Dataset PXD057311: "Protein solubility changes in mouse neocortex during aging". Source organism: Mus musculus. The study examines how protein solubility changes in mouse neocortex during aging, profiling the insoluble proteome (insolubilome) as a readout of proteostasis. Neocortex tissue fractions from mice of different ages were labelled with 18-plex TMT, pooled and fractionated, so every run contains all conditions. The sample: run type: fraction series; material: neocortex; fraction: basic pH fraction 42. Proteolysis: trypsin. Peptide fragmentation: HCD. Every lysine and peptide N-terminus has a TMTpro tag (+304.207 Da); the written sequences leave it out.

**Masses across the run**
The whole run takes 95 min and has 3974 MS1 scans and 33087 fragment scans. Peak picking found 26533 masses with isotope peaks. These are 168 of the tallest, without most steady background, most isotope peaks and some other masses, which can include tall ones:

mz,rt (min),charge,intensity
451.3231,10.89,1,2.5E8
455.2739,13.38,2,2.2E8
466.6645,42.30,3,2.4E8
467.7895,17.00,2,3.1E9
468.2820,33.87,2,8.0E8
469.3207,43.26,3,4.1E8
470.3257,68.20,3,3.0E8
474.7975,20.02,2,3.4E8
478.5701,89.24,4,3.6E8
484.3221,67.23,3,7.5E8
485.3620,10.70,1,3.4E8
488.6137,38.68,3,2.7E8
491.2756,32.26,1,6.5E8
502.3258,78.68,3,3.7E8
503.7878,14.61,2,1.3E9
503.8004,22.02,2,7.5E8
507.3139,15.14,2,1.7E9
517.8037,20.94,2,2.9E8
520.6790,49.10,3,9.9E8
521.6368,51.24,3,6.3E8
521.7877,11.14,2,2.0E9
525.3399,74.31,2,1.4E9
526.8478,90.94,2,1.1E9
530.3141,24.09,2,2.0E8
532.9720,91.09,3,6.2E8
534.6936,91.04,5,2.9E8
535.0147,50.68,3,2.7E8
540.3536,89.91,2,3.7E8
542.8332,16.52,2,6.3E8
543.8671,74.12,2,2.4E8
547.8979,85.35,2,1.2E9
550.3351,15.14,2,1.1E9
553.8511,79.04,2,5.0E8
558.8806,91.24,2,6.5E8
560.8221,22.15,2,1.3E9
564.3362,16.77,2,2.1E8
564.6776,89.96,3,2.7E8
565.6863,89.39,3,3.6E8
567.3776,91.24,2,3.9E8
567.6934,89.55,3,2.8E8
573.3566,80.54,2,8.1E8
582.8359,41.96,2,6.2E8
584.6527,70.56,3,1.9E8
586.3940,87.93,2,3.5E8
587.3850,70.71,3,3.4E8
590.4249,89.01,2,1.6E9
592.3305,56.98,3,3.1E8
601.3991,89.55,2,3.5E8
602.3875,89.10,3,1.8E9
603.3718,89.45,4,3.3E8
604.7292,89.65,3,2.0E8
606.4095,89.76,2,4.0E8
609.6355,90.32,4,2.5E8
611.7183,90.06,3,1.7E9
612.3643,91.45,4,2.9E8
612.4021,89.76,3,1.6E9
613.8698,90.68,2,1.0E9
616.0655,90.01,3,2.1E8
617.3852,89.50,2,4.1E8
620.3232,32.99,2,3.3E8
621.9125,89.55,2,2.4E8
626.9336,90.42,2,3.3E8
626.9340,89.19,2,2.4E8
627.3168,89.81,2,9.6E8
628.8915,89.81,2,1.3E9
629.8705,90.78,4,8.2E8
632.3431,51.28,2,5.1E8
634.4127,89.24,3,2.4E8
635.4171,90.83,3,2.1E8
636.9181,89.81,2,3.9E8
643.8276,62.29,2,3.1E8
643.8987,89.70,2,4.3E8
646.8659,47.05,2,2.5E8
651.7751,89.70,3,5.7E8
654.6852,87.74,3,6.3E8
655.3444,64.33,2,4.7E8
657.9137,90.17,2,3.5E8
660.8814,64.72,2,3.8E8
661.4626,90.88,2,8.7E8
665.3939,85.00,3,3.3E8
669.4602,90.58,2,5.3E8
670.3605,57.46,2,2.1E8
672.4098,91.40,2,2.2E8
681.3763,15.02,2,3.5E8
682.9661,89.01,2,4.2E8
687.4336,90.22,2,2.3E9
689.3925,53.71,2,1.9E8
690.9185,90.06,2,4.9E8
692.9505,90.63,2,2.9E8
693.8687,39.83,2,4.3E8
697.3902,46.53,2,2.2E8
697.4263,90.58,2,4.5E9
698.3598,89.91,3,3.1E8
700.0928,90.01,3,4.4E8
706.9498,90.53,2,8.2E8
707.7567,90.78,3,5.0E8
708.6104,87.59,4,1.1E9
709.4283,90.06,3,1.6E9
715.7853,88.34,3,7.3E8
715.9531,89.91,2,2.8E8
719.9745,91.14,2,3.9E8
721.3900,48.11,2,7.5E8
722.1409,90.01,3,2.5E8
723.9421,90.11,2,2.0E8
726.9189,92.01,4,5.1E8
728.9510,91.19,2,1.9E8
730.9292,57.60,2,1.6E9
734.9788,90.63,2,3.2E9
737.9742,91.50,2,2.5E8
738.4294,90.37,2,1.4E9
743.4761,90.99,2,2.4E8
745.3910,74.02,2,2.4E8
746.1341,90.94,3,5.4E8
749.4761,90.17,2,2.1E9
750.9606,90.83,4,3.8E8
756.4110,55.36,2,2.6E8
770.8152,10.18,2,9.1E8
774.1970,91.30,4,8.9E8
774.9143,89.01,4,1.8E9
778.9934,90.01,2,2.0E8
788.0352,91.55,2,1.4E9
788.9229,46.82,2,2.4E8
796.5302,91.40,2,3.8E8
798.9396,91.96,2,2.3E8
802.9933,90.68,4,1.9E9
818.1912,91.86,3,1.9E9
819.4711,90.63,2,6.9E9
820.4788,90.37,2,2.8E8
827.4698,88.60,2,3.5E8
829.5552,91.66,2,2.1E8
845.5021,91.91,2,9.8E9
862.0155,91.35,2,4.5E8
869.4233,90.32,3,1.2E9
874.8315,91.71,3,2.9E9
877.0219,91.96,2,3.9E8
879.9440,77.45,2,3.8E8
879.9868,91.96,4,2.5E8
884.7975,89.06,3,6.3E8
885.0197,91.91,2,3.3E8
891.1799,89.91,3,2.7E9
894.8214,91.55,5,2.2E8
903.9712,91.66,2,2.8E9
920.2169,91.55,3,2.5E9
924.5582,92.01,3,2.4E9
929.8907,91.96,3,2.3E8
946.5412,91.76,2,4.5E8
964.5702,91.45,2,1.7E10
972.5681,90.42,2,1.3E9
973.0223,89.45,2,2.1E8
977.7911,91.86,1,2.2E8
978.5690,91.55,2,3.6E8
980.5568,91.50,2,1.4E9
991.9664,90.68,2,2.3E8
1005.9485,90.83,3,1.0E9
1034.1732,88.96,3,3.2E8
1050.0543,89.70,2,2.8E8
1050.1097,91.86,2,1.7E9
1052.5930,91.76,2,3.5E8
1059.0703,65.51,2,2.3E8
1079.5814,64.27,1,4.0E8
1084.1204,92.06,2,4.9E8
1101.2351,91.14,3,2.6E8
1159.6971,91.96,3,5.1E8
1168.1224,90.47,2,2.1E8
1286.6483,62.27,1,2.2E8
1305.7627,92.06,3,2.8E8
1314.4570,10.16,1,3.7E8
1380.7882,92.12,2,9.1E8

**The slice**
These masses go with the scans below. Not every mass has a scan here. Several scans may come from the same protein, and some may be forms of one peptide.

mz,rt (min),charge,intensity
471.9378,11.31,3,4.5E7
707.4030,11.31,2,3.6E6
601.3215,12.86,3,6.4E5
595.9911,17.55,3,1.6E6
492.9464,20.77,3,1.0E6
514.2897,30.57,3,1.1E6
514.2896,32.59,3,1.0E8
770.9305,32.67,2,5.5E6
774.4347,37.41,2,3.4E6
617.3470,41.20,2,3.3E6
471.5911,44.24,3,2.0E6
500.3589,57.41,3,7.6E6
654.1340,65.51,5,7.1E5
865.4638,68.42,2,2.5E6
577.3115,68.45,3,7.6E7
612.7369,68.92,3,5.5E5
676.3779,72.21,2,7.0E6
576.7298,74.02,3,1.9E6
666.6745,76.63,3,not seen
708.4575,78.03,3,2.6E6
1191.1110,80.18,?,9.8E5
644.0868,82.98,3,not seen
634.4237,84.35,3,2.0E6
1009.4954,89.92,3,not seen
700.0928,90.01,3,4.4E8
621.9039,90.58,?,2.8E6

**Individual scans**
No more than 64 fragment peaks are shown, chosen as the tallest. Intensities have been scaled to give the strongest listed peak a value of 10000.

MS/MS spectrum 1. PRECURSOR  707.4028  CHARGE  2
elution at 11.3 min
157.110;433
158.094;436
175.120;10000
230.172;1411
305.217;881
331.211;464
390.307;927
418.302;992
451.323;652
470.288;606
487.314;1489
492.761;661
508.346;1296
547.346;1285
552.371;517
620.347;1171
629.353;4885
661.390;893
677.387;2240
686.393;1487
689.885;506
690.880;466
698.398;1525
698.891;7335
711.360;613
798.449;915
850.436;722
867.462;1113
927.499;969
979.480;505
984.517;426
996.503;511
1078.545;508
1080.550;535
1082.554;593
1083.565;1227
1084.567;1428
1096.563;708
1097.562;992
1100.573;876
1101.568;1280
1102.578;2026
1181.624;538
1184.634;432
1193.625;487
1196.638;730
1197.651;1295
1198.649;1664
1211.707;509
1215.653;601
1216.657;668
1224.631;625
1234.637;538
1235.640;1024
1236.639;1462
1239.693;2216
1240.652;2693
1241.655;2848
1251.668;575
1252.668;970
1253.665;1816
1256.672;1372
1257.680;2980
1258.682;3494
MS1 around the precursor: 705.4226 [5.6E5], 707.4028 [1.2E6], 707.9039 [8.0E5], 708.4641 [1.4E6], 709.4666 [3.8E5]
Proposed sequence: IENHEGVRR
Confidence in the match: near certain, 99%
Lower-ranked matches: nothing close
Protein: Pyruvate kinase PKM (Pkm, P52480)
Identified fragments: 175.120 = y(1), 698.891 = prec-NH3^2+, 1239.693 = b(8), 698.398 = prec-H2O^2+, 487.314 = y(4), 547.346 = b(2), 620.347 = b(8)^2+, 867.462 = y(7), 418.302 = b(1), 927.499 = b(5), 390.307 = a(1), 798.449 = b(4), 661.390 = b(3), 305.217 = intact tag, 850.436 = y(7)-NH3, 492.761 = b(6)^2+, 470.288 = y(4)-NH3, 996.503 = y(8), 979.480 = y(8)-NH3, 158.094 = y(1)-NH3, 157.110 = y(1)-H2O, 984.517 = b(6)

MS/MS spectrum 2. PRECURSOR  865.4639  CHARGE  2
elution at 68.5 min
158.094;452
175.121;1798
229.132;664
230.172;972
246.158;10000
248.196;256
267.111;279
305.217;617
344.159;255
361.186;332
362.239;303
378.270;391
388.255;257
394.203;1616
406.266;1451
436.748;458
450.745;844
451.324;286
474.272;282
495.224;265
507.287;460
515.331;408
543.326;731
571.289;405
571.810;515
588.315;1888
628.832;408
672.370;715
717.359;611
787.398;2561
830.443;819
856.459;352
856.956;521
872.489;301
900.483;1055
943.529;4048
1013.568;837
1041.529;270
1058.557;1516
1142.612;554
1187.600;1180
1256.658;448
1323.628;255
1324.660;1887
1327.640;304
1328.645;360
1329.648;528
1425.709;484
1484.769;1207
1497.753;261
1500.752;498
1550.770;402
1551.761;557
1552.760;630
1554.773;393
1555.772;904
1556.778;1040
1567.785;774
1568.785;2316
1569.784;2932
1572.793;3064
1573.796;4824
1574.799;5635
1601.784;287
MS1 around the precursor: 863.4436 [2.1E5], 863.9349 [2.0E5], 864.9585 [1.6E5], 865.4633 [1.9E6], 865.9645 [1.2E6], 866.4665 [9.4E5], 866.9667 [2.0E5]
Proposed sequence: THEDILENLDAR
Confidence in the match: near certain, 99%
Lower-ranked matches: nothing close
Protein: 3-mercaptopyruvate sulfurtransferase (Mpst, Q99J99)
Identified fragments: 246.158 = y(2), 943.529 = y(8), 787.398 = b(4), 588.315 = y(5), 1324.660 = y(11), 175.121 = y(1), 1058.557 = y(9), 406.266 = b(1), 1484.769 = b(10), 1187.600 = y(10), 900.483 = b(5), 1013.568 = b(6), 830.443 = y(7), 543.326 = b(2), 672.370 = b(3), 229.132 = y(2)-NH3, 305.217 = intact tag, 717.359 = y(6), 1142.612 = b(7), 856.956 = prec-NH3^2+, 571.810 = b(7)^2+, 507.287 = b(6)^2+, 158.094 = y(1)-NH3, 1256.658 = b(8), 515.331 = a(2), 628.832 = b(8)^2+, 571.289 = y(5)-NH3, 378.270 = a(1), 856.459 = prec-H2O^2+, 361.186 = y(3), 872.489 = a(5), 474.272 = y(4), 267.111 = HE internal, 1041.529 = y(9)-NH3, 495.224 = HEDI internal, 344.159 = y(3)-NH3

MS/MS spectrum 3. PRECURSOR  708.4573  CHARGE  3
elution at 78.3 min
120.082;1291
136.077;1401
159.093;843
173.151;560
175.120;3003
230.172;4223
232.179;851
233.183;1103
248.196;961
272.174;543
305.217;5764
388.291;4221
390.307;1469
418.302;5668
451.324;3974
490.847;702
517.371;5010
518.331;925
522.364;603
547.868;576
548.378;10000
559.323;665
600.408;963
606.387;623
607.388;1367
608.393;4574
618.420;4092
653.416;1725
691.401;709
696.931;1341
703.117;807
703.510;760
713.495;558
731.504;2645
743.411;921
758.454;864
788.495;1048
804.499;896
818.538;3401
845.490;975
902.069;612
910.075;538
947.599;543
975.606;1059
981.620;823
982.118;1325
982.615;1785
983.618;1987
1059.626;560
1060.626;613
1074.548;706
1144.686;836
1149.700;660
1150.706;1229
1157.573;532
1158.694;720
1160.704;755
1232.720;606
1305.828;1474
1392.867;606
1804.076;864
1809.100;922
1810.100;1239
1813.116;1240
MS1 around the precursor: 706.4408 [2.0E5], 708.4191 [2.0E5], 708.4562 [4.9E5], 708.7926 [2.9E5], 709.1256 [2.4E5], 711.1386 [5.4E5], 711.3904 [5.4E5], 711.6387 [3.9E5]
Proposed sequence: LVTISPNNKPK
Confidence in the match: near certain, 99%
Lower-ranked matches: nothing close
Protein: DENN domain-containing protein 5A (Dennd5a, Q6PAL8)
Identified fragments: 548.378 = y(2), 305.217 = intact tag, 418.302 = b(1), 517.371 = b(2), 618.420 = b(3), 451.324 = y(1), 818.538 = b(5), 731.504 = b(4), 653.416 = y(6)^2+, 1305.828 = y(6), 390.307 = a(1), 696.931 = y(7)^2+, 788.495 = b(9)^2+, 600.408 = b(3)-H2O, 758.454 = PNNK internal, 703.510 = a(4), 490.847 = y(3)^2+, 1392.867 = y(7), 547.868 = y(4)^2+, 713.495 = b(4)-H2O

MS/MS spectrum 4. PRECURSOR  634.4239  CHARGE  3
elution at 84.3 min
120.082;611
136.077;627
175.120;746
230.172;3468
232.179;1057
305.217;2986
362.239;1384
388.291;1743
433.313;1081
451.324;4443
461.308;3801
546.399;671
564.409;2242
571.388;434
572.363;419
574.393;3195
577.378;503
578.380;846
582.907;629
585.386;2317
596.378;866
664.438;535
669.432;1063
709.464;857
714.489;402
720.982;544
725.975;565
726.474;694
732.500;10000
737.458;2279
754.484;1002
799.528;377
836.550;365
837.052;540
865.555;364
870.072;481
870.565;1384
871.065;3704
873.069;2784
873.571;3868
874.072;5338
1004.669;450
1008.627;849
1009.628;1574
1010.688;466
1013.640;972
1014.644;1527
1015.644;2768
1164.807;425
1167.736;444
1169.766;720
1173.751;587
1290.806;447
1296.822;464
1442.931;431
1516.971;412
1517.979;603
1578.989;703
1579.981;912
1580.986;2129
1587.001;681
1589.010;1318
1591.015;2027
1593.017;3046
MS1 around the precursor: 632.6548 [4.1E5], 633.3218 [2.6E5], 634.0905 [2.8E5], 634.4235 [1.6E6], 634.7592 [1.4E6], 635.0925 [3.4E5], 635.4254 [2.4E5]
Proposed sequence: GVIYKPAIK
Confidence in the match: near certain, 99%
Lower-ranked matches: nothing close
Protein: Carbonic anhydrase 12 (Ca12, Q8CI85)
Identified fragments: 732.500 = y(4), 451.324 = y(1), 461.308 = b(2), 574.393 = b(3), 305.217 = intact tag, 585.386 = b(5)^2+, 737.458 = b(4), 564.409 = y(2), 362.239 = b(1), 433.313 = a(2), 669.432 = b(7)^2+, 709.464 = a(4), 1169.766 = b(5), 726.474 = b(8)^2+ isotope, 546.399 = a(3), 582.907 = y(5)^2+, 136.077 = imm Y, 725.975 = b(8)^2+, 720.982 = y(7)^2+, 664.438 = y(6)^2+, 1164.807 = y(5), 714.489 = y(4)-H2O

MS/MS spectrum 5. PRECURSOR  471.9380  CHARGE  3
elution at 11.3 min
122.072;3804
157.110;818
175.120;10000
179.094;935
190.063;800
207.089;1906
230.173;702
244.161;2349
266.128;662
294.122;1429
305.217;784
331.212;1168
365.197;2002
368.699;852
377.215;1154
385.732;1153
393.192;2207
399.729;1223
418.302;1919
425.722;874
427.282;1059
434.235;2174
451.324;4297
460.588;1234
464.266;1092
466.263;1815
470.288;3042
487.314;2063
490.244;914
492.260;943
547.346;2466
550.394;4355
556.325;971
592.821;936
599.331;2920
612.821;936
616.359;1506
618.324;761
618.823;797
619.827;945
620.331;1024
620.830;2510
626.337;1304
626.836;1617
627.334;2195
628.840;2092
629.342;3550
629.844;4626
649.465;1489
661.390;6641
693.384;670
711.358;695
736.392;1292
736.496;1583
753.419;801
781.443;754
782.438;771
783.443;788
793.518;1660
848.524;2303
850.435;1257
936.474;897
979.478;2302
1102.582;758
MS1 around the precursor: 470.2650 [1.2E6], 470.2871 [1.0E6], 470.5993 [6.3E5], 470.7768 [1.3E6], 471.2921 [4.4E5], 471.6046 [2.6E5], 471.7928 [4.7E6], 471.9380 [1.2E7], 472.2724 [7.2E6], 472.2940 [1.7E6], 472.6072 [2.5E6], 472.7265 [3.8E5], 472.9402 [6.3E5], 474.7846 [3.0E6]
Same neutral mass as scan 1, at another charge and at about the same time. The peaks in common include scan 1's b(1), b(2), b(3), y(1) and y(4).
Proposed sequence: IENHEGVRR
Confidence in the match: near certain, 99%
Lower-ranked matches: nothing close
Protein: Pyruvate kinase PKM (Pkm, P52480)
Identified fragments: 175.120 = y(1), 661.390 = b(3), 470.288 = y(4)-NH3, 599.331 = y(5)-NH3, 547.346 = b(2), 244.161 = y(4)^2+, 979.478 = y(8)-NH3, 434.235 = y(7)^2+, 487.314 = y(4), 418.302 = b(1), 466.263 = prec-NH3^3+, 616.359 = y(5), 736.392 = y(6)-NH3, 850.435 = y(7)-NH3, 399.729 = b(4)^2+, 377.215 = y(6)^2+, 490.244 = y(8)-NH3^2+, 425.722 = y(7)-NH3^2+, 368.699 = y(6)-NH3^2+, 157.110 = y(1)-H2O, 753.419 = y(6), 305.217 = intact tag

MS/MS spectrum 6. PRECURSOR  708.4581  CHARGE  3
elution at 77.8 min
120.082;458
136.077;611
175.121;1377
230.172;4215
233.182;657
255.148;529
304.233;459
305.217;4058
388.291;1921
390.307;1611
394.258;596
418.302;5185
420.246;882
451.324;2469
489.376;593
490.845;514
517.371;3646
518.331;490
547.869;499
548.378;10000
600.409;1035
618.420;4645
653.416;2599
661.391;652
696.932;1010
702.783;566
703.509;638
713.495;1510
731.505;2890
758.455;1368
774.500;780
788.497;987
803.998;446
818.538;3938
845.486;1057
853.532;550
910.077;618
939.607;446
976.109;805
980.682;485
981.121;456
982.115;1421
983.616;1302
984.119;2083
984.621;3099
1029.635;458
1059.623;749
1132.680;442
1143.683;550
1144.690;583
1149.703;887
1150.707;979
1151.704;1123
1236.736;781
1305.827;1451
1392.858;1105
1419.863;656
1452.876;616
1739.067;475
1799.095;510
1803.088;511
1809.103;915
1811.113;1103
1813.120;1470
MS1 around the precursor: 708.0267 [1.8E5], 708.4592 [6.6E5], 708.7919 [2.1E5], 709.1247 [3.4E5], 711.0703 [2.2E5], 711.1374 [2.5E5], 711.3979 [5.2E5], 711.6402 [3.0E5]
Same precursor as scan 3. Recurring here: scan 3's y(1), y(2), y(3)^2+, y(4)^2+, y(6), y(6)^2+, y(7) and y(7)^2+.
Proposed sequence: LVTISPNNKPK
Confidence in the match: near certain, 99%
Lower-ranked matches: nothing close
Protein: DENN domain-containing protein 5A (Dennd5a, Q6PAL8)
Identified fragments: 548.378 = y(2), 418.302 = b(1), 618.420 = b(3), 305.217 = intact tag, 818.538 = b(5), 517.371 = b(2), 731.505 = b(4), 653.416 = y(6)^2+, 451.324 = y(1), 390.307 = a(1), 713.495 = b(4)-H2O, 1305.827 = y(6), 758.455 = PNNK internal, 1392.858 = y(7), 600.409 = b(3)-H2O, 696.932 = y(7)^2+, 788.497 = b(9)^2+, 703.509 = a(4), 489.376 = a(2), 1144.690 = b(8) isotope, 702.783 = prec-NH3^3+, 1143.683 = b(8), 853.532 = y(10)^2+, 490.845 = y(3)^2+, 547.869 = y(4)^2+, 980.682 = y(3), 1029.635 = b(7), 803.998 = y(9)^2+

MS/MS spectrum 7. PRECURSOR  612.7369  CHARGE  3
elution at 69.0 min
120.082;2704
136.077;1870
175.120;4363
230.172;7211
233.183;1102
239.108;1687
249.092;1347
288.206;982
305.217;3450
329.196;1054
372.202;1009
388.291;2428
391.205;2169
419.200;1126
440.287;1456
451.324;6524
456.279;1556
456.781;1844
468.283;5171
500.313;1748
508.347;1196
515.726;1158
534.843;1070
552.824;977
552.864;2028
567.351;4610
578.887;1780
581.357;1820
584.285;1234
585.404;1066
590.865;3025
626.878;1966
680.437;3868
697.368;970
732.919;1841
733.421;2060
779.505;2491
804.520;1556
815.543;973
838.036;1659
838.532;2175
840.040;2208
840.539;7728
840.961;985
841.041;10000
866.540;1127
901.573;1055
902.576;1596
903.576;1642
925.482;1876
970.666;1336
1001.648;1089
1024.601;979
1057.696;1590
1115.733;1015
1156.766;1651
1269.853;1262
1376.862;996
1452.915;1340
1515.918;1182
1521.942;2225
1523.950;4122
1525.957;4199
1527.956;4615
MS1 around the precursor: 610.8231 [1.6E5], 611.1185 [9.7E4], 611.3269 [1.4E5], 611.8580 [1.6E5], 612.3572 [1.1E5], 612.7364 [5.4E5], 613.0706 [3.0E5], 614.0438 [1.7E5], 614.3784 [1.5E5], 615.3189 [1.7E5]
Proposed sequence: YVIVSSKK
Confidence in the match: near certain, 99%
Lower-ranked matches: nothing close
Protein: Rho-associated protein kinase 2 (Rock2, P70336)
Identified fragments: 451.324 = y(1), 468.283 = b(1), 567.351 = b(2), 680.437 = b(3), 305.217 = intact tag, 779.505 = b(4), 136.077 = imm Y, 578.887 = y(5)^2+, 1156.766 = y(5), 1057.696 = y(4), 440.287 = a(1), 970.666 = y(3), 1269.853 = y(6), 866.540 = b(5)

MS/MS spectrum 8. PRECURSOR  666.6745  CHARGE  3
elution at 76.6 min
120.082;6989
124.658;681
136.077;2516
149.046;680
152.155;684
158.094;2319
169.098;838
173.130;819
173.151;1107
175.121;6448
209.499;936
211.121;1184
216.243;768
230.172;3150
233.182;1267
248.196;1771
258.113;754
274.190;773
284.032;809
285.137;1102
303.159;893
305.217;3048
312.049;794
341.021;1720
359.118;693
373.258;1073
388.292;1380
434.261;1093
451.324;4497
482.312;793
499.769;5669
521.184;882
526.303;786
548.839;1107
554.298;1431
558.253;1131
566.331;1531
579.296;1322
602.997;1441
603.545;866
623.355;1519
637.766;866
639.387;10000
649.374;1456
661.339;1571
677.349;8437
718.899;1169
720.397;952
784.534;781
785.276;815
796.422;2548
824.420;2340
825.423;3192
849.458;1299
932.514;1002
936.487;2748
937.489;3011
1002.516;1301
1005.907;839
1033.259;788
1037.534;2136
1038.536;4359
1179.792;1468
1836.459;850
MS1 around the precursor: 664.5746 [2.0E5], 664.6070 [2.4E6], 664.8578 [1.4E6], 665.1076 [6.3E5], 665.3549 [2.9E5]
Proposed sequence: EGADFHTSAEFEVVR
Confidence in the match: near certain, 99%
Lower-ranked matches: nothing close
Protein: Beta-centractin (Actr1b, Q8R5C5)
Identified fragments: 677.349 = b(4), 120.082 = imm F, 175.121 = y(1), 305.217 = intact tag, 937.489 = y(8) isotope, 936.487 = y(8), 796.422 = a(5), 824.420 = b(5), 158.094 = y(1)-NH3, 1037.534 = y(9), 661.339 = y(11)^2+, 649.374 = y(5), 849.458 = y(7), 434.261 = b(1), 373.258 = y(3), 274.190 = y(2)

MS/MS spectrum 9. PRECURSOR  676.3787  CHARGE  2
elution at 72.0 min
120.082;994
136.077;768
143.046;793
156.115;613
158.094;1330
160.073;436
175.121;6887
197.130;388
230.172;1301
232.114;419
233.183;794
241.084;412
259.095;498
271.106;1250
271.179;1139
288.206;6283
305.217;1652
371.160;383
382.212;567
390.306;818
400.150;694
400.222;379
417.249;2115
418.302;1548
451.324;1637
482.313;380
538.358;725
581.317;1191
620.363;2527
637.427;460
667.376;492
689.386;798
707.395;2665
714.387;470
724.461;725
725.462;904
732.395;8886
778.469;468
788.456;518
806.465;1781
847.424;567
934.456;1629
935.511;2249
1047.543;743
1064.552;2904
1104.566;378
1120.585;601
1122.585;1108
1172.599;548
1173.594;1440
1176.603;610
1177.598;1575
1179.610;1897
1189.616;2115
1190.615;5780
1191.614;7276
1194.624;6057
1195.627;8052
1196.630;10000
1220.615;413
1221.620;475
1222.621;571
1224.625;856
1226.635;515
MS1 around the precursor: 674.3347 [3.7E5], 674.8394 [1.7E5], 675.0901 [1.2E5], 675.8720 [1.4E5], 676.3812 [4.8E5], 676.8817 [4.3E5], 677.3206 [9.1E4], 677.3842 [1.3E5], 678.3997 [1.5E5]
Proposed sequence: LSDSVEELR
Confidence in the match: near certain, 99%
Lower-ranked matches: nothing close
Protein: a variant or close relative of Mitochondrial import receptor subunit TOM34 (Tomm34, Q9CYG7)
Identified fragments: 732.395 = y(6), 175.121 = y(1), 288.206 = y(2), 1064.552 = b(7), 707.395 = b(4), 620.363 = b(3), 935.511 = b(6), 417.249 = y(3), 806.465 = b(5), 305.217 = intact tag, 934.456 = y(8), 418.302 = b(1), 158.094 = y(1)-NH3, 271.179 = y(2)-NH3, 390.306 = a(1), 689.386 = b(4)-H2O, 847.424 = y(7), 788.456 = b(5)-H2O, 667.376 = prec-H2O^2+, 714.387 = y(6)-H2O, 778.469 = a(5), 400.222 = y(3)-NH3

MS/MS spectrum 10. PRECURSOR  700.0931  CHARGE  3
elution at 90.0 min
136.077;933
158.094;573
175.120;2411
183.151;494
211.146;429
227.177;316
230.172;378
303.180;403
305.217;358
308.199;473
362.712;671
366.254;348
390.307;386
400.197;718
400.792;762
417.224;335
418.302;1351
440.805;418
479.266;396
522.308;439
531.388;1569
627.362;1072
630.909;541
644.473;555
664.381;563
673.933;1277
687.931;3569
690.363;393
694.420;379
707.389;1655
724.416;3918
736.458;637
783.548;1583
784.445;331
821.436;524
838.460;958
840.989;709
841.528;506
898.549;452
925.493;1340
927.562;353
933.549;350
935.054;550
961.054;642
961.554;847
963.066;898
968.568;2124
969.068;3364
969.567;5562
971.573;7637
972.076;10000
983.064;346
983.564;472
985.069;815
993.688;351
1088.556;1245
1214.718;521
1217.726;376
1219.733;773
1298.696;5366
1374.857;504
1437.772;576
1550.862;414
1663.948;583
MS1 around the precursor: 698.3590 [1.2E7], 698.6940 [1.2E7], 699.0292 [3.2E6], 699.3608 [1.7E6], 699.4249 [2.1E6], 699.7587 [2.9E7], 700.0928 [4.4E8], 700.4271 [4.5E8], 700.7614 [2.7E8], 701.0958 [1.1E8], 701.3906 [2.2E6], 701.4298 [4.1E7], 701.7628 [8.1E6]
Proposed sequence: ILIRPLYSNPPLNGAR
Confidence in the match: near certain, 99%
Lower-ranked matches: nothing close
Protein: Aspartate aminotransferase, mitochondrial (Got2, P05202)
Identified fragments: 1298.696 = y(12), 724.416 = y(7), 687.931 = b(9)^2+, 175.120 = y(1), 707.389 = y(7)-NH3, 783.548 = b(4)-NH3, 531.388 = b(2), 418.302 = b(1), 925.493 = y(9), 1088.556 = y(10), 627.362 = y(6), 838.460 = y(8), 136.077 = imm Y, 400.792 = b(4)^2+, 400.197 = y(4)-NH3, 840.989 = y(15)^2+, 362.712 = y(7)^2+, 736.458 = b(10)^2+, 1663.948 = y(15)-NH3, 1437.772 = y(13)-NH3, 158.094 = y(1)-NH3, 644.473 = b(3), 630.909 = b(8)^2+, 821.436 = y(8)-NH3, 841.528 = b(12)^2+, 1374.857 = b(9), 183.151 = PL-CO internal, 308.199 = PPL internal, 898.549 = b(13)^2+, 211.146 = PL internal, 440.805 = b(5)-NH3^2+, 1550.862 = y(14)-NH3, 303.180 = y(3), 479.266 = PPLNG internal, 390.307 = a(1), 694.420 = prec-NH3^3+, 305.217 = intact tag, 993.688 = b(6)-NH3, 417.224 = y(4), 784.445 = y(14)^2+, 227.177 = LI internal

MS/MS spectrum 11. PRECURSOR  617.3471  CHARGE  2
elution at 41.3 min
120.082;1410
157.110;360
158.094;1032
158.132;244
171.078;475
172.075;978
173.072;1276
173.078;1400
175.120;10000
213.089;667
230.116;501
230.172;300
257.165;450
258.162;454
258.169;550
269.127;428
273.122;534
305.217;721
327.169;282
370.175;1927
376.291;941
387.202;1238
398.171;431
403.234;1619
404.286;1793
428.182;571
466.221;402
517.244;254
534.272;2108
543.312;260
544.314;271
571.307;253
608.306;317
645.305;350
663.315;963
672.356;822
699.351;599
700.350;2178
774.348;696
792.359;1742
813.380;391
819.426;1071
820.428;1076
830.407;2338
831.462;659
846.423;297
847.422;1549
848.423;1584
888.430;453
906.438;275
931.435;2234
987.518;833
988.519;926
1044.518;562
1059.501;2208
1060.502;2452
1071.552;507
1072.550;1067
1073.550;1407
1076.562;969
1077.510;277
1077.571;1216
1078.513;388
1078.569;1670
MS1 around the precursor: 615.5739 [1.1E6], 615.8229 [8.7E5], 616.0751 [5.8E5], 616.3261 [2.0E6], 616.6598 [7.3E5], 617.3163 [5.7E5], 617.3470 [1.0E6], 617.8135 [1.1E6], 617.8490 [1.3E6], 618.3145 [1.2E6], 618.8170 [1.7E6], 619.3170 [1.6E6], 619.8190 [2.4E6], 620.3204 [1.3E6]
Proposed sequence: VPSAGDVER
Confidence in the match: very likely, 90%
Lower-ranked matches: nothing close
Protein: Mitochondrial import receptor subunit TOM34 (Tomm34, Q9CYG7)
Identified fragments: 175.120 = y(1), 830.407 = y(8), 404.286 = b(1), 403.234 = y(3), 158.094 = y(1)-NH3, 376.291 = a(1), 305.217 = intact tag, 831.462 = b(6), 428.182 = PSAGD internal, 813.380 = y(8)-NH3, 157.110 = y(1)-H2O

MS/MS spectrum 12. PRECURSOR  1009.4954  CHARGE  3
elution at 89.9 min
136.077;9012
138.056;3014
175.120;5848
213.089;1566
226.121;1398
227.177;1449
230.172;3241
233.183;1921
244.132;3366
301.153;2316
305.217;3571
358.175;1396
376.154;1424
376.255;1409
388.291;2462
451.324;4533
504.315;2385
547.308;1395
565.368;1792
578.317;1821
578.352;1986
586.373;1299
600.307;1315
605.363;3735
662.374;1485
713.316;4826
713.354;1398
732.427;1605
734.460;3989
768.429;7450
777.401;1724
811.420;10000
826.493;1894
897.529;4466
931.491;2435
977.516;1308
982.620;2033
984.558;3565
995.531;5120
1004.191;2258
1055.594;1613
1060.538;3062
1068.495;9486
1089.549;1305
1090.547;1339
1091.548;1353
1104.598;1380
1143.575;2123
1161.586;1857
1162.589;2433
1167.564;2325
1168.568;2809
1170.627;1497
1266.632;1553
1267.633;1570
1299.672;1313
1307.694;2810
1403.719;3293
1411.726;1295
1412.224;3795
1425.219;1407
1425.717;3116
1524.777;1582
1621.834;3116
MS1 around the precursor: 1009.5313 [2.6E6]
Proposed sequence: AQTYYETLEQNDVVPEENWHTR
Confidence in the match: near certain, 99%
Lower-ranked matches: nothing close
Protein: DENN domain-containing protein 5A (Dennd5a, Q6PAL8)
Identified fragments: 1068.495 = y(8), 136.077 = imm Y, 768.429 = b(4), 175.120 = y(1), 605.363 = b(3), 305.217 = intact tag, 1403.719 = b(9), 1060.538 = b(6), 1168.568 = y(9) isotope, 931.491 = b(5), 1162.589 = b(7) isotope, 504.315 = b(2), 1167.564 = y(9), 1143.575 = b(7)-H2O, 1161.586 = b(7), 1267.633 = y(10) isotope, 1266.632 = y(10), 376.255 = b(1), 713.354 = y(5)

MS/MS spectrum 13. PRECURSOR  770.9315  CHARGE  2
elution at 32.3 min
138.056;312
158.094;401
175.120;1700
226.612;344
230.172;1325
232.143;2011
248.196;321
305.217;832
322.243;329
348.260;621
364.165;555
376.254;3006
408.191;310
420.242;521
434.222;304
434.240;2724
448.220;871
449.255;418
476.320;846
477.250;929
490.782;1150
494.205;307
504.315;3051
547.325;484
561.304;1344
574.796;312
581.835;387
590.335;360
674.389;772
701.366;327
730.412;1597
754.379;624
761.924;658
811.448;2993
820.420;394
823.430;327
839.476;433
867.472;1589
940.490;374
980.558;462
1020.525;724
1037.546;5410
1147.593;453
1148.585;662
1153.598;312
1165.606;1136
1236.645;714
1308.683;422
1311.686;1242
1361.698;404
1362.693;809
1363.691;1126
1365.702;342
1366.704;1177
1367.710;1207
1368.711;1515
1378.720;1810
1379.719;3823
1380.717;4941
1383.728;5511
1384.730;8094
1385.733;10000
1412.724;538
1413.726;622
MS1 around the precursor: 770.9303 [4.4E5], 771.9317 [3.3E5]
Proposed sequence: AQPEHIISEGR
Confidence in the match: near certain, 99%
Lower-ranked matches: nothing close
Protein: 3-mercaptopyruvate sulfurtransferase (Mpst, Q99J99)
Identified fragments: 1037.546 = y(9), 504.315 = b(2), 376.254 = b(1), 811.448 = y(7), 434.240 = b(5)^2+, 232.143 = y(2), 175.120 = y(1), 730.412 = b(4), 867.472 = b(5), 561.304 = y(5), 490.782 = b(6)^2+, 1165.606 = y(10), 477.250 = PEHI internal, 448.220 = y(4), 476.320 = a(2), 305.217 = intact tag, 674.389 = y(6), 1020.525 = y(9)-NH3, 1148.585 = y(10)-NH3, 761.924 = prec-H2O^2+, 348.260 = a(1), 364.165 = PEH internal, 547.325 = b(7)^2+, 980.558 = b(6), 1147.593 = y(10)-H2O, 839.476 = a(5), 158.094 = y(1)-NH3, 581.835 = b(8)-H2O^2+, 940.490 = y(8), 590.335 = PEHII internal, 574.796 = y(10)-NH3^2+

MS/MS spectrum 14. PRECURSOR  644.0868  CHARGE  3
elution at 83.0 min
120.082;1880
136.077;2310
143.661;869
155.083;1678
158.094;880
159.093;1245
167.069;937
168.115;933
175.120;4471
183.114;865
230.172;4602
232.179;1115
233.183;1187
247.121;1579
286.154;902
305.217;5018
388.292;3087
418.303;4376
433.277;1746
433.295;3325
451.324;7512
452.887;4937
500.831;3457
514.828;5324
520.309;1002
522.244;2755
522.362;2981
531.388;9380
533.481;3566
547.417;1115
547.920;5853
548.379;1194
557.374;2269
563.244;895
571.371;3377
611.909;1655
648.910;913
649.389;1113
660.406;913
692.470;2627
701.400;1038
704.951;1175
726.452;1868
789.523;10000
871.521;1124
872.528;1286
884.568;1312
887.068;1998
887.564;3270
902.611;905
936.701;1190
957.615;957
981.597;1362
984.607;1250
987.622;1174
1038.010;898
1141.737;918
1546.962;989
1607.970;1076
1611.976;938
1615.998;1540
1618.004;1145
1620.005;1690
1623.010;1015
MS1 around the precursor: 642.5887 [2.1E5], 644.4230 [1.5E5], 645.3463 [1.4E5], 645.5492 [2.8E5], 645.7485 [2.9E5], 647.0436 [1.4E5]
Proposed sequence: QKYLPGLAK
Confidence in the match: near certain, 99%
Lower-ranked matches: nothing close
Protein: Glutaryl-CoA dehydrogenase, mitochondrial (Gcdh, Q60759)
Identified fragments: 789.523 = y(5), 451.324 = y(1), 514.828 = b(3)^2+, 305.217 = intact tag, 571.371 = b(4)^2+, 433.295 = b(2)^2+, 522.362 = y(2), 692.470 = y(4), 136.077 = imm Y, 433.277 = b(1), 704.951 = b(7)^2+, 1141.737 = b(4), 902.611 = y(6)

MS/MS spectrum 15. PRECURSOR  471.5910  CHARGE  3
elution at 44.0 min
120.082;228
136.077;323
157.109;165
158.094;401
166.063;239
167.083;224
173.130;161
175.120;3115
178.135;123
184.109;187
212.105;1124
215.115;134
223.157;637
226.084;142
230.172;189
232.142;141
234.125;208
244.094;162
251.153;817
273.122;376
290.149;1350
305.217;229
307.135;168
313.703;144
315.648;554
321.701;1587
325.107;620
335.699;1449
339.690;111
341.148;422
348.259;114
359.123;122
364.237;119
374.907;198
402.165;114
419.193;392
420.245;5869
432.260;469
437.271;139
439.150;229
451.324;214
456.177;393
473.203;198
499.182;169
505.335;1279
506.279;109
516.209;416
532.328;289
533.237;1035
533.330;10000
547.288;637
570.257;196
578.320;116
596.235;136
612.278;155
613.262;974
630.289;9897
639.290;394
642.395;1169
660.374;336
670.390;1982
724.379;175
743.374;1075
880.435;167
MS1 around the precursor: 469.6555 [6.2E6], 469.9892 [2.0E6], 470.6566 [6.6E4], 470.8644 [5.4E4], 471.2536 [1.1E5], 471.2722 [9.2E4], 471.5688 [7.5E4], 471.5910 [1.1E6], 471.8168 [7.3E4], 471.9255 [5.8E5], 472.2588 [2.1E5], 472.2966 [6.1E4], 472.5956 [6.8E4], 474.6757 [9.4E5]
Proposed sequence: DLHIPNEDR
Confidence in the match: near certain, 99%
Lower-ranked matches: nothing close
Protein: ubiquitinyl hydrolase 1 (Usp35, M0QWN7)
Identified fragments: 533.330 = b(2), 630.289 = y(5), 420.245 = b(1), 175.120 = y(1), 670.390 = b(3), 335.699 = b(3)^2+, 290.149 = y(2), 505.335 = a(2), 642.395 = a(3), 212.105 = PN internal, 743.374 = y(6), 533.237 = y(4), 613.262 = y(5)-NH3, 251.153 = LH internal, 223.157 = LH-CO internal, 315.648 = y(5)^2+, 341.148 = PNE internal, 516.209 = y(4)-NH3, 158.094 = y(1)-NH3, 456.177 = PNED internal, 419.193 = y(3), 273.122 = y(2)-NH3, 305.217 = intact tag, 184.109 = PN-CO internal, 307.135 = y(5)-NH3^2+, 880.435 = y(7), 157.109 = y(1)-H2O, 244.094 = NE internal, 612.278 = y(5)-H2O, 226.084 = NE-H2O internal, 359.123 = NED internal, 364.237 = LHI internal, 402.165 = y(3)-NH3

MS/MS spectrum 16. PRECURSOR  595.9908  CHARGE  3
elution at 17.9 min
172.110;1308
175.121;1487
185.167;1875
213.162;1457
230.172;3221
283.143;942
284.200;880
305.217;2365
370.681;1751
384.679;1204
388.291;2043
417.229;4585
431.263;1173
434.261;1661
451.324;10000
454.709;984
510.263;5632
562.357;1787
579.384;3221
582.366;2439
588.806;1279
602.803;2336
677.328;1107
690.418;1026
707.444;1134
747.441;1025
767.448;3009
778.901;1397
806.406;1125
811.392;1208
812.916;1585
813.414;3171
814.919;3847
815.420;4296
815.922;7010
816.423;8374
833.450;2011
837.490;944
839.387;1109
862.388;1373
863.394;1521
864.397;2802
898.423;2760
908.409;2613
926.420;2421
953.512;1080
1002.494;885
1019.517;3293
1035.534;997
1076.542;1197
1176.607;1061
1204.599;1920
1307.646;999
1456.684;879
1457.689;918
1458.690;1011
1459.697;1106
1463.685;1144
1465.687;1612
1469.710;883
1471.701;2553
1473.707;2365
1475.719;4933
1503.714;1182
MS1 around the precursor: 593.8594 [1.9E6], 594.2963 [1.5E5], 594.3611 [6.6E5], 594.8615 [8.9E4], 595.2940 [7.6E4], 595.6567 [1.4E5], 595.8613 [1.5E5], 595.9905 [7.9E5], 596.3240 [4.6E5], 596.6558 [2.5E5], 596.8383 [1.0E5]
Proposed sequence: ERQDADGQMK
Confidence in the match: near certain, 99%
Lower-ranked matches: nothing close
Protein: Rho-associated protein kinase 2 (Rock2, P70336)
Identified fragments: 451.324 = y(1), 816.423 = b(4)-NH3, 510.263 = b(6)^2+, 417.229 = b(4)^2+, 1019.517 = b(6), 767.448 = y(4), 582.366 = y(2), 305.217 = intact tag, 602.803 = b(8)^2+, 833.450 = b(4), 1204.599 = b(8), 434.261 = b(1), 1076.542 = b(7), 953.512 = y(6), 1176.607 = a(8), 1002.494 = b(6)-NH3

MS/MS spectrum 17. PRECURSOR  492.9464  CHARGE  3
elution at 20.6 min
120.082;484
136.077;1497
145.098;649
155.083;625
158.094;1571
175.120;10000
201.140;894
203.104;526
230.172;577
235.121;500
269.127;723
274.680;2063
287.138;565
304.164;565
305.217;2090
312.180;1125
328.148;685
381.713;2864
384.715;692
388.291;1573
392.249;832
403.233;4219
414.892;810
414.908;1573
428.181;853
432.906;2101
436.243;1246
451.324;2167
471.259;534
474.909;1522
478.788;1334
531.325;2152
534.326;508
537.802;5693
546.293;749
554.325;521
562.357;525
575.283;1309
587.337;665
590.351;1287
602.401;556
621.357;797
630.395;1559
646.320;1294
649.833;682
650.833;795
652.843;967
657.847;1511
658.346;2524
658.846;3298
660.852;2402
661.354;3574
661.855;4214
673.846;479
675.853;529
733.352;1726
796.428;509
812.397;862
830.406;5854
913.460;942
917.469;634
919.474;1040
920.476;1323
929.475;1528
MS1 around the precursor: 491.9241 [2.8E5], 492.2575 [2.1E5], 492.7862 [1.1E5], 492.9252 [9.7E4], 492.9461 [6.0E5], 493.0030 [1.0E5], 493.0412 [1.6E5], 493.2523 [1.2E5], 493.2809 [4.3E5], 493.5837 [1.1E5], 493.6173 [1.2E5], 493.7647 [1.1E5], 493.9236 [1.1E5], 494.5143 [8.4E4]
Against scan 11, this peptide measures about 243.14 Da heavier. Recurring here: scan 11's y(1), y(3) and y(8).
Proposed sequence: SRVPSAGDVER
Confidence in the match: near certain, 99%
Lower-ranked matches: nothing close
Protein: Mitochondrial import receptor subunit TOM34 (Tomm34, Q9CYG7)
Identified fragments: 175.120 = y(1), 830.406 = y(8), 537.802 = b(8)^2+, 403.233 = y(3), 531.325 = b(2)-NH3, 305.217 = intact tag, 274.680 = b(2)^2+, 733.352 = y(7), 158.094 = y(1)-NH3, 630.395 = b(3)-NH3, 929.475 = y(9), 575.283 = y(5), 646.320 = y(6), 812.397 = y(8)-H2O, 428.181 = PSAGD internal, 392.249 = b(1), 587.337 = b(9)^2+, 287.138 = y(2)-NH3, 304.164 = y(2)

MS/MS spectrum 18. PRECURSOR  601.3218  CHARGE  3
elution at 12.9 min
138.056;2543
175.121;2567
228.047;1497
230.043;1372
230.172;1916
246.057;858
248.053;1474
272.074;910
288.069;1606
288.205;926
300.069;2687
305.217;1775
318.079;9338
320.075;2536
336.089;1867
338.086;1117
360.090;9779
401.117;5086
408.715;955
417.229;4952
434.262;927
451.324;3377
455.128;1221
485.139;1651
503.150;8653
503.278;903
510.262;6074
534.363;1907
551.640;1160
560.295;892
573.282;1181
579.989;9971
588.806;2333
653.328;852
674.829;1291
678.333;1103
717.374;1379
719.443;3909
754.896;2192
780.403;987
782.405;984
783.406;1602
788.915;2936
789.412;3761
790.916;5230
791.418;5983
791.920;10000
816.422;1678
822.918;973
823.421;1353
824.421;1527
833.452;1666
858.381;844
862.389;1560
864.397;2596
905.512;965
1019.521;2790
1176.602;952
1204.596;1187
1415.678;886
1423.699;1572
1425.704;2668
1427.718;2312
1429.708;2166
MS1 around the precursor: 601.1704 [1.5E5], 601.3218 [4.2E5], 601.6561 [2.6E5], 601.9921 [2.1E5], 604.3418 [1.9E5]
Compared with scan 16, this peptide measures about 15.99 Da heavier. Shared peaks include scan 16's b(1), b(4), b(4)^2+, b(6), b(6)^2+, b(8) and y(1).
Proposed sequence: ERQDADGQM(+15.99)K
Confidence in the match: very likely, 90%
Lower-ranked matches: nothing close
Protein: Rho-associated protein kinase 2 (Rock2, P70336)
Identified fragments: 579.989 = prec-CH4SO^3+, 510.262 = b(6)^2+, 417.229 = b(4)^2+, 719.443 = y(4)-CH4SO, 451.324 = y(1), 1019.521 = b(6), 534.363 = y(2)-CH4SO, 305.217 = intact tag, 816.422 = b(4)-NH3, 833.452 = b(4), 1204.596 = b(8), 905.512 = y(6)-CH4SO, 408.715 = b(4)-NH3^2+, 1176.602 = a(8), 434.262 = b(1)

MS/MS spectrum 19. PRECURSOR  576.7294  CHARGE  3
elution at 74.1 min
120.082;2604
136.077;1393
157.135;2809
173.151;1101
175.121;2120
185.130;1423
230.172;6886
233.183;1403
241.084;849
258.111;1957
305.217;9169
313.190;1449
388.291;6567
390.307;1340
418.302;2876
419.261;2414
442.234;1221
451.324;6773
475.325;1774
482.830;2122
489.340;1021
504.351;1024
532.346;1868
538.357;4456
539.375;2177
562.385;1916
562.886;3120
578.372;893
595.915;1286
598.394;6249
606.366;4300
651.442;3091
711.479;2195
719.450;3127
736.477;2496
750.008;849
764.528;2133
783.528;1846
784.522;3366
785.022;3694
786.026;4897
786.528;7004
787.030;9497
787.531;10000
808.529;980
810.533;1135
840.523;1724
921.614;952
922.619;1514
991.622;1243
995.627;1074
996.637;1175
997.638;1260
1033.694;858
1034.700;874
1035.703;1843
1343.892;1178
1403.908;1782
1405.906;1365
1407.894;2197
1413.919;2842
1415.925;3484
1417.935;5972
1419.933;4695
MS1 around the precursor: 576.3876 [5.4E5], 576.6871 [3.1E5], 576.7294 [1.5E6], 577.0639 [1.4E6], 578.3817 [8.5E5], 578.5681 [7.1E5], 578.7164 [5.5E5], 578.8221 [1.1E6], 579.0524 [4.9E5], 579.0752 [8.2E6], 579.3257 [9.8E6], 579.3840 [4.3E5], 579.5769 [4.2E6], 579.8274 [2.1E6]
Proposed sequence: NIKIISK
Confidence in the match: near certain, 99%
Lower-ranked matches: nothing close
Protein: Pyruvate kinase PKM (Pkm, P52480)
Identified fragments: 305.217 = intact tag, 451.324 = y(1), 538.357 = y(2), 651.442 = y(3), 419.261 = b(1), 539.375 = b(4)^2+, 764.528 = y(4), 482.830 = b(3)^2+, 532.346 = b(2), 595.915 = b(5)^2+, 504.351 = a(2)

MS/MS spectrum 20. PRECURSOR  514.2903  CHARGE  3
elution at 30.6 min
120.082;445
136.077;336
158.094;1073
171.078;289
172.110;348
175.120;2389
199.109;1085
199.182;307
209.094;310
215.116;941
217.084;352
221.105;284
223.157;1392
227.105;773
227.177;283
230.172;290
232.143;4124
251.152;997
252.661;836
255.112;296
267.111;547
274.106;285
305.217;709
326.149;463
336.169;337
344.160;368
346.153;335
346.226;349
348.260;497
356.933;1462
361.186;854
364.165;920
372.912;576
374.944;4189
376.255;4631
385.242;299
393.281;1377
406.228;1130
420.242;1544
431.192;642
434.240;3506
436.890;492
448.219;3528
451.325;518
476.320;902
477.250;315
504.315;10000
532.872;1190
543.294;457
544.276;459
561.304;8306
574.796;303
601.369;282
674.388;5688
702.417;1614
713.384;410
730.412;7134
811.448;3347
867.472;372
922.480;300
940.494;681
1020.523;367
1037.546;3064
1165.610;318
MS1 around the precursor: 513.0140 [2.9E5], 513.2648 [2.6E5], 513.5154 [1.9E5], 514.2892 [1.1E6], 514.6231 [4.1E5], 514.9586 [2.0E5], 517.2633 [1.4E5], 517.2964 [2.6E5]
The same neutral mass as scan 13, at another charge, but 2 min earlier. The peaks in common include that scan's y(2), y(4), y(5), y(6), y(7), y(8), y(9) and y(10).
Proposed sequence: AQPEHIISEGR
Confidence in the match: near certain, 99%
Lower-ranked matches: nothing close
Protein: 3-mercaptopyruvate sulfurtransferase (Mpst, Q99J99)
Identified fragments: 504.315 = b(2), 561.304 = y(5), 730.412 = b(4), 674.388 = y(6), 376.255 = b(1), 232.143 = y(2), 448.219 = y(4), 434.240 = b(5)^2+, 811.448 = y(7), 1037.546 = y(9), 175.120 = y(1), 702.417 = a(4), 223.157 = HI-CO internal, 406.228 = y(7)^2+, 199.109 = PE-CO internal, 158.094 = y(1)-NH3, 251.152 = HI internal, 215.116 = y(2)-NH3, 364.165 = PEH internal, 476.320 = a(2), 361.186 = y(3), 227.105 = PE internal, 305.217 = intact tag, 940.494 = y(8), 431.192 = y(4)-NH3, 267.111 = EH internal, 348.260 = a(1), 544.276 = y(5)-NH3, 543.294 = y(5)-H2O, 713.384 = b(4)-NH3, 867.472 = b(5), 344.160 = y(3)-NH3, 1020.523 = y(9)-NH3, 217.084 = SE internal, 346.153 = PEH-H2O internal, 1165.610 = y(10), 477.250 = PEHI internal, 209.094 = PE-H2O internal, 199.182 = II-CO internal, 574.796 = y(10)-NH3^2+, 922.480 = y(8)-H2O, 274.106 = SEG internal, 227.177 = II internal, 601.369 = b(3)

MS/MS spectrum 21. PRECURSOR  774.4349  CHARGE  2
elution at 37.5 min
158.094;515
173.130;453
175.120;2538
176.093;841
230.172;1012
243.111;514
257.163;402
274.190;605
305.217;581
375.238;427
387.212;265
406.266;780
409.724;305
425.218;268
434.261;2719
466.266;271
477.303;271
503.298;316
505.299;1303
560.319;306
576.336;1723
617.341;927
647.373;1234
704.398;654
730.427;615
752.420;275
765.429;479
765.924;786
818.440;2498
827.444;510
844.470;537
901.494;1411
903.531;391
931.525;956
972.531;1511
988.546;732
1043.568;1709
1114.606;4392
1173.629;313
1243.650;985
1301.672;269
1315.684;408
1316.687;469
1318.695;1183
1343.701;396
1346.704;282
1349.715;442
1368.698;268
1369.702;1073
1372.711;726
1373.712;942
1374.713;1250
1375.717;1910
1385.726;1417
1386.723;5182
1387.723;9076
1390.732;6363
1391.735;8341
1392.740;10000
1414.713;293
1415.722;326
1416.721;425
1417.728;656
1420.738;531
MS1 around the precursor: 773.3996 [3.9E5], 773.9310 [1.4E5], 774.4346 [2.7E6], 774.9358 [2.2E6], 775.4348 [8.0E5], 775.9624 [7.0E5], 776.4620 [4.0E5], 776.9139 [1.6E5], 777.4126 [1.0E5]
Proposed sequence: EAAAGNIGGQTVR
Confidence in the match: near certain, 99%
Lower-ranked matches: nothing close
Protein: Multifunctional protein CAD (Cad, B2RQC6)
Identified fragments: 1114.606 = y(12), 434.261 = b(1), 175.120 = y(1), 818.440 = b(6), 576.336 = b(3), 1043.568 = y(11), 972.531 = y(10), 901.494 = y(9), 505.299 = b(2), 647.373 = b(4), 931.525 = b(7), 617.341 = y(6), 765.924 = prec-NH3^2+, 406.266 = a(1), 988.546 = b(8), 704.398 = b(5), 730.427 = y(7), 274.190 = y(2), 305.217 = intact tag, 844.470 = y(8), 158.094 = y(1)-NH3, 243.111 = AGN internal, 827.444 = y(8)-NH3, 765.429 = prec-H2O^2+, 375.238 = y(3), 257.163 = y(2)-NH3, 903.531 = a(7), 503.298 = y(4), 1173.629 = b(10), 560.319 = y(5), 477.303 = a(2)

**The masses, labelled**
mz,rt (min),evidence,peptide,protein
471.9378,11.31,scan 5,IENHEGVRR,Pkm
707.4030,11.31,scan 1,IENHEGVRR,Pkm
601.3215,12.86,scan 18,ERQDADGQM(+15.99)K,Rock2
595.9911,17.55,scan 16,ERQDADGQMK,Rock2
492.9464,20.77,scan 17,SRVPSAGDVER,Tomm34
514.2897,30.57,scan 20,AQPEHIISEGR,Mpst
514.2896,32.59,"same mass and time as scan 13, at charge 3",AQPEHIISEGR,Mpst
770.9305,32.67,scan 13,AQPEHIISEGR,Mpst
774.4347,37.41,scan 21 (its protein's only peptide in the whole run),EAAAGNIGGQTVR,Cad (rests on one peptide)
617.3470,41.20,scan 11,VPSAGDVER,Tomm34
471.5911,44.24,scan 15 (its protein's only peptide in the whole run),DLHIPNEDR,Usp35 (rests on one peptide)
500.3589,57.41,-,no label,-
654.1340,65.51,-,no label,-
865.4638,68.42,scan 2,THEDILENLDAR,Mpst
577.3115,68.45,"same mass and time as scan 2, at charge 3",THEDILENLDAR,Mpst
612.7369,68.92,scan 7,YVIVSSKK,Rock2
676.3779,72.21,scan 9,LSDSVEELR,a variant or close relative of Tomm34
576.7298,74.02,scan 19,NIKIISK,Pkm
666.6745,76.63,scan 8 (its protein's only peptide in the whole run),EGADFHTSAEFEVVR,Actr1b (rests on one peptide)
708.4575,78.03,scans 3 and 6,LVTISPNNKPK,Dennd5a
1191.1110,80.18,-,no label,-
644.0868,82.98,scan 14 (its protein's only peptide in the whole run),QKYLPGLAK,Gcdh (rests on one peptide)
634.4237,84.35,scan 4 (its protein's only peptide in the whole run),GVIYKPAIK,Ca12 (rests on one peptide)
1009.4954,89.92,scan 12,AQTYYETLEQNDVVPEENWHTR,Dennd5a
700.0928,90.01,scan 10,ILIRPLYSNPPLNGAR,Got2
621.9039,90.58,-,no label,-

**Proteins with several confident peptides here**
- Scans 1, 5 and 19: 2 peptides of Pyruvate kinase PKM (Pkm, P52480). These scans cover residues 264-279 of its 531 residues.
- Scans 2, 13 and 20: 2 peptides of 3-mercaptopyruvate sulfurtransferase (Mpst, Q99J99). These scans cover residues 165-176 and 283-293 of its 297 residues.
- Scans 3, 6 and 12: 2 peptides of DENN domain-containing protein 5A (Dennd5a, Q6PAL8). These scans cover residues 1092-1102 and 1173-1194 of its 1287 residues.
- Scans 7, 16 and 18: 2 peptides of Rho-associated protein kinase 2 (Rock2, P70336). These scans cover residues 851-860 and 1174-1181 of its 1388 residues.
- Scans 9, 11 and 17: 3 peptides of Mitochondrial import receptor subunit TOM34 (Tomm34, Q9CYG7) or of its close relatives.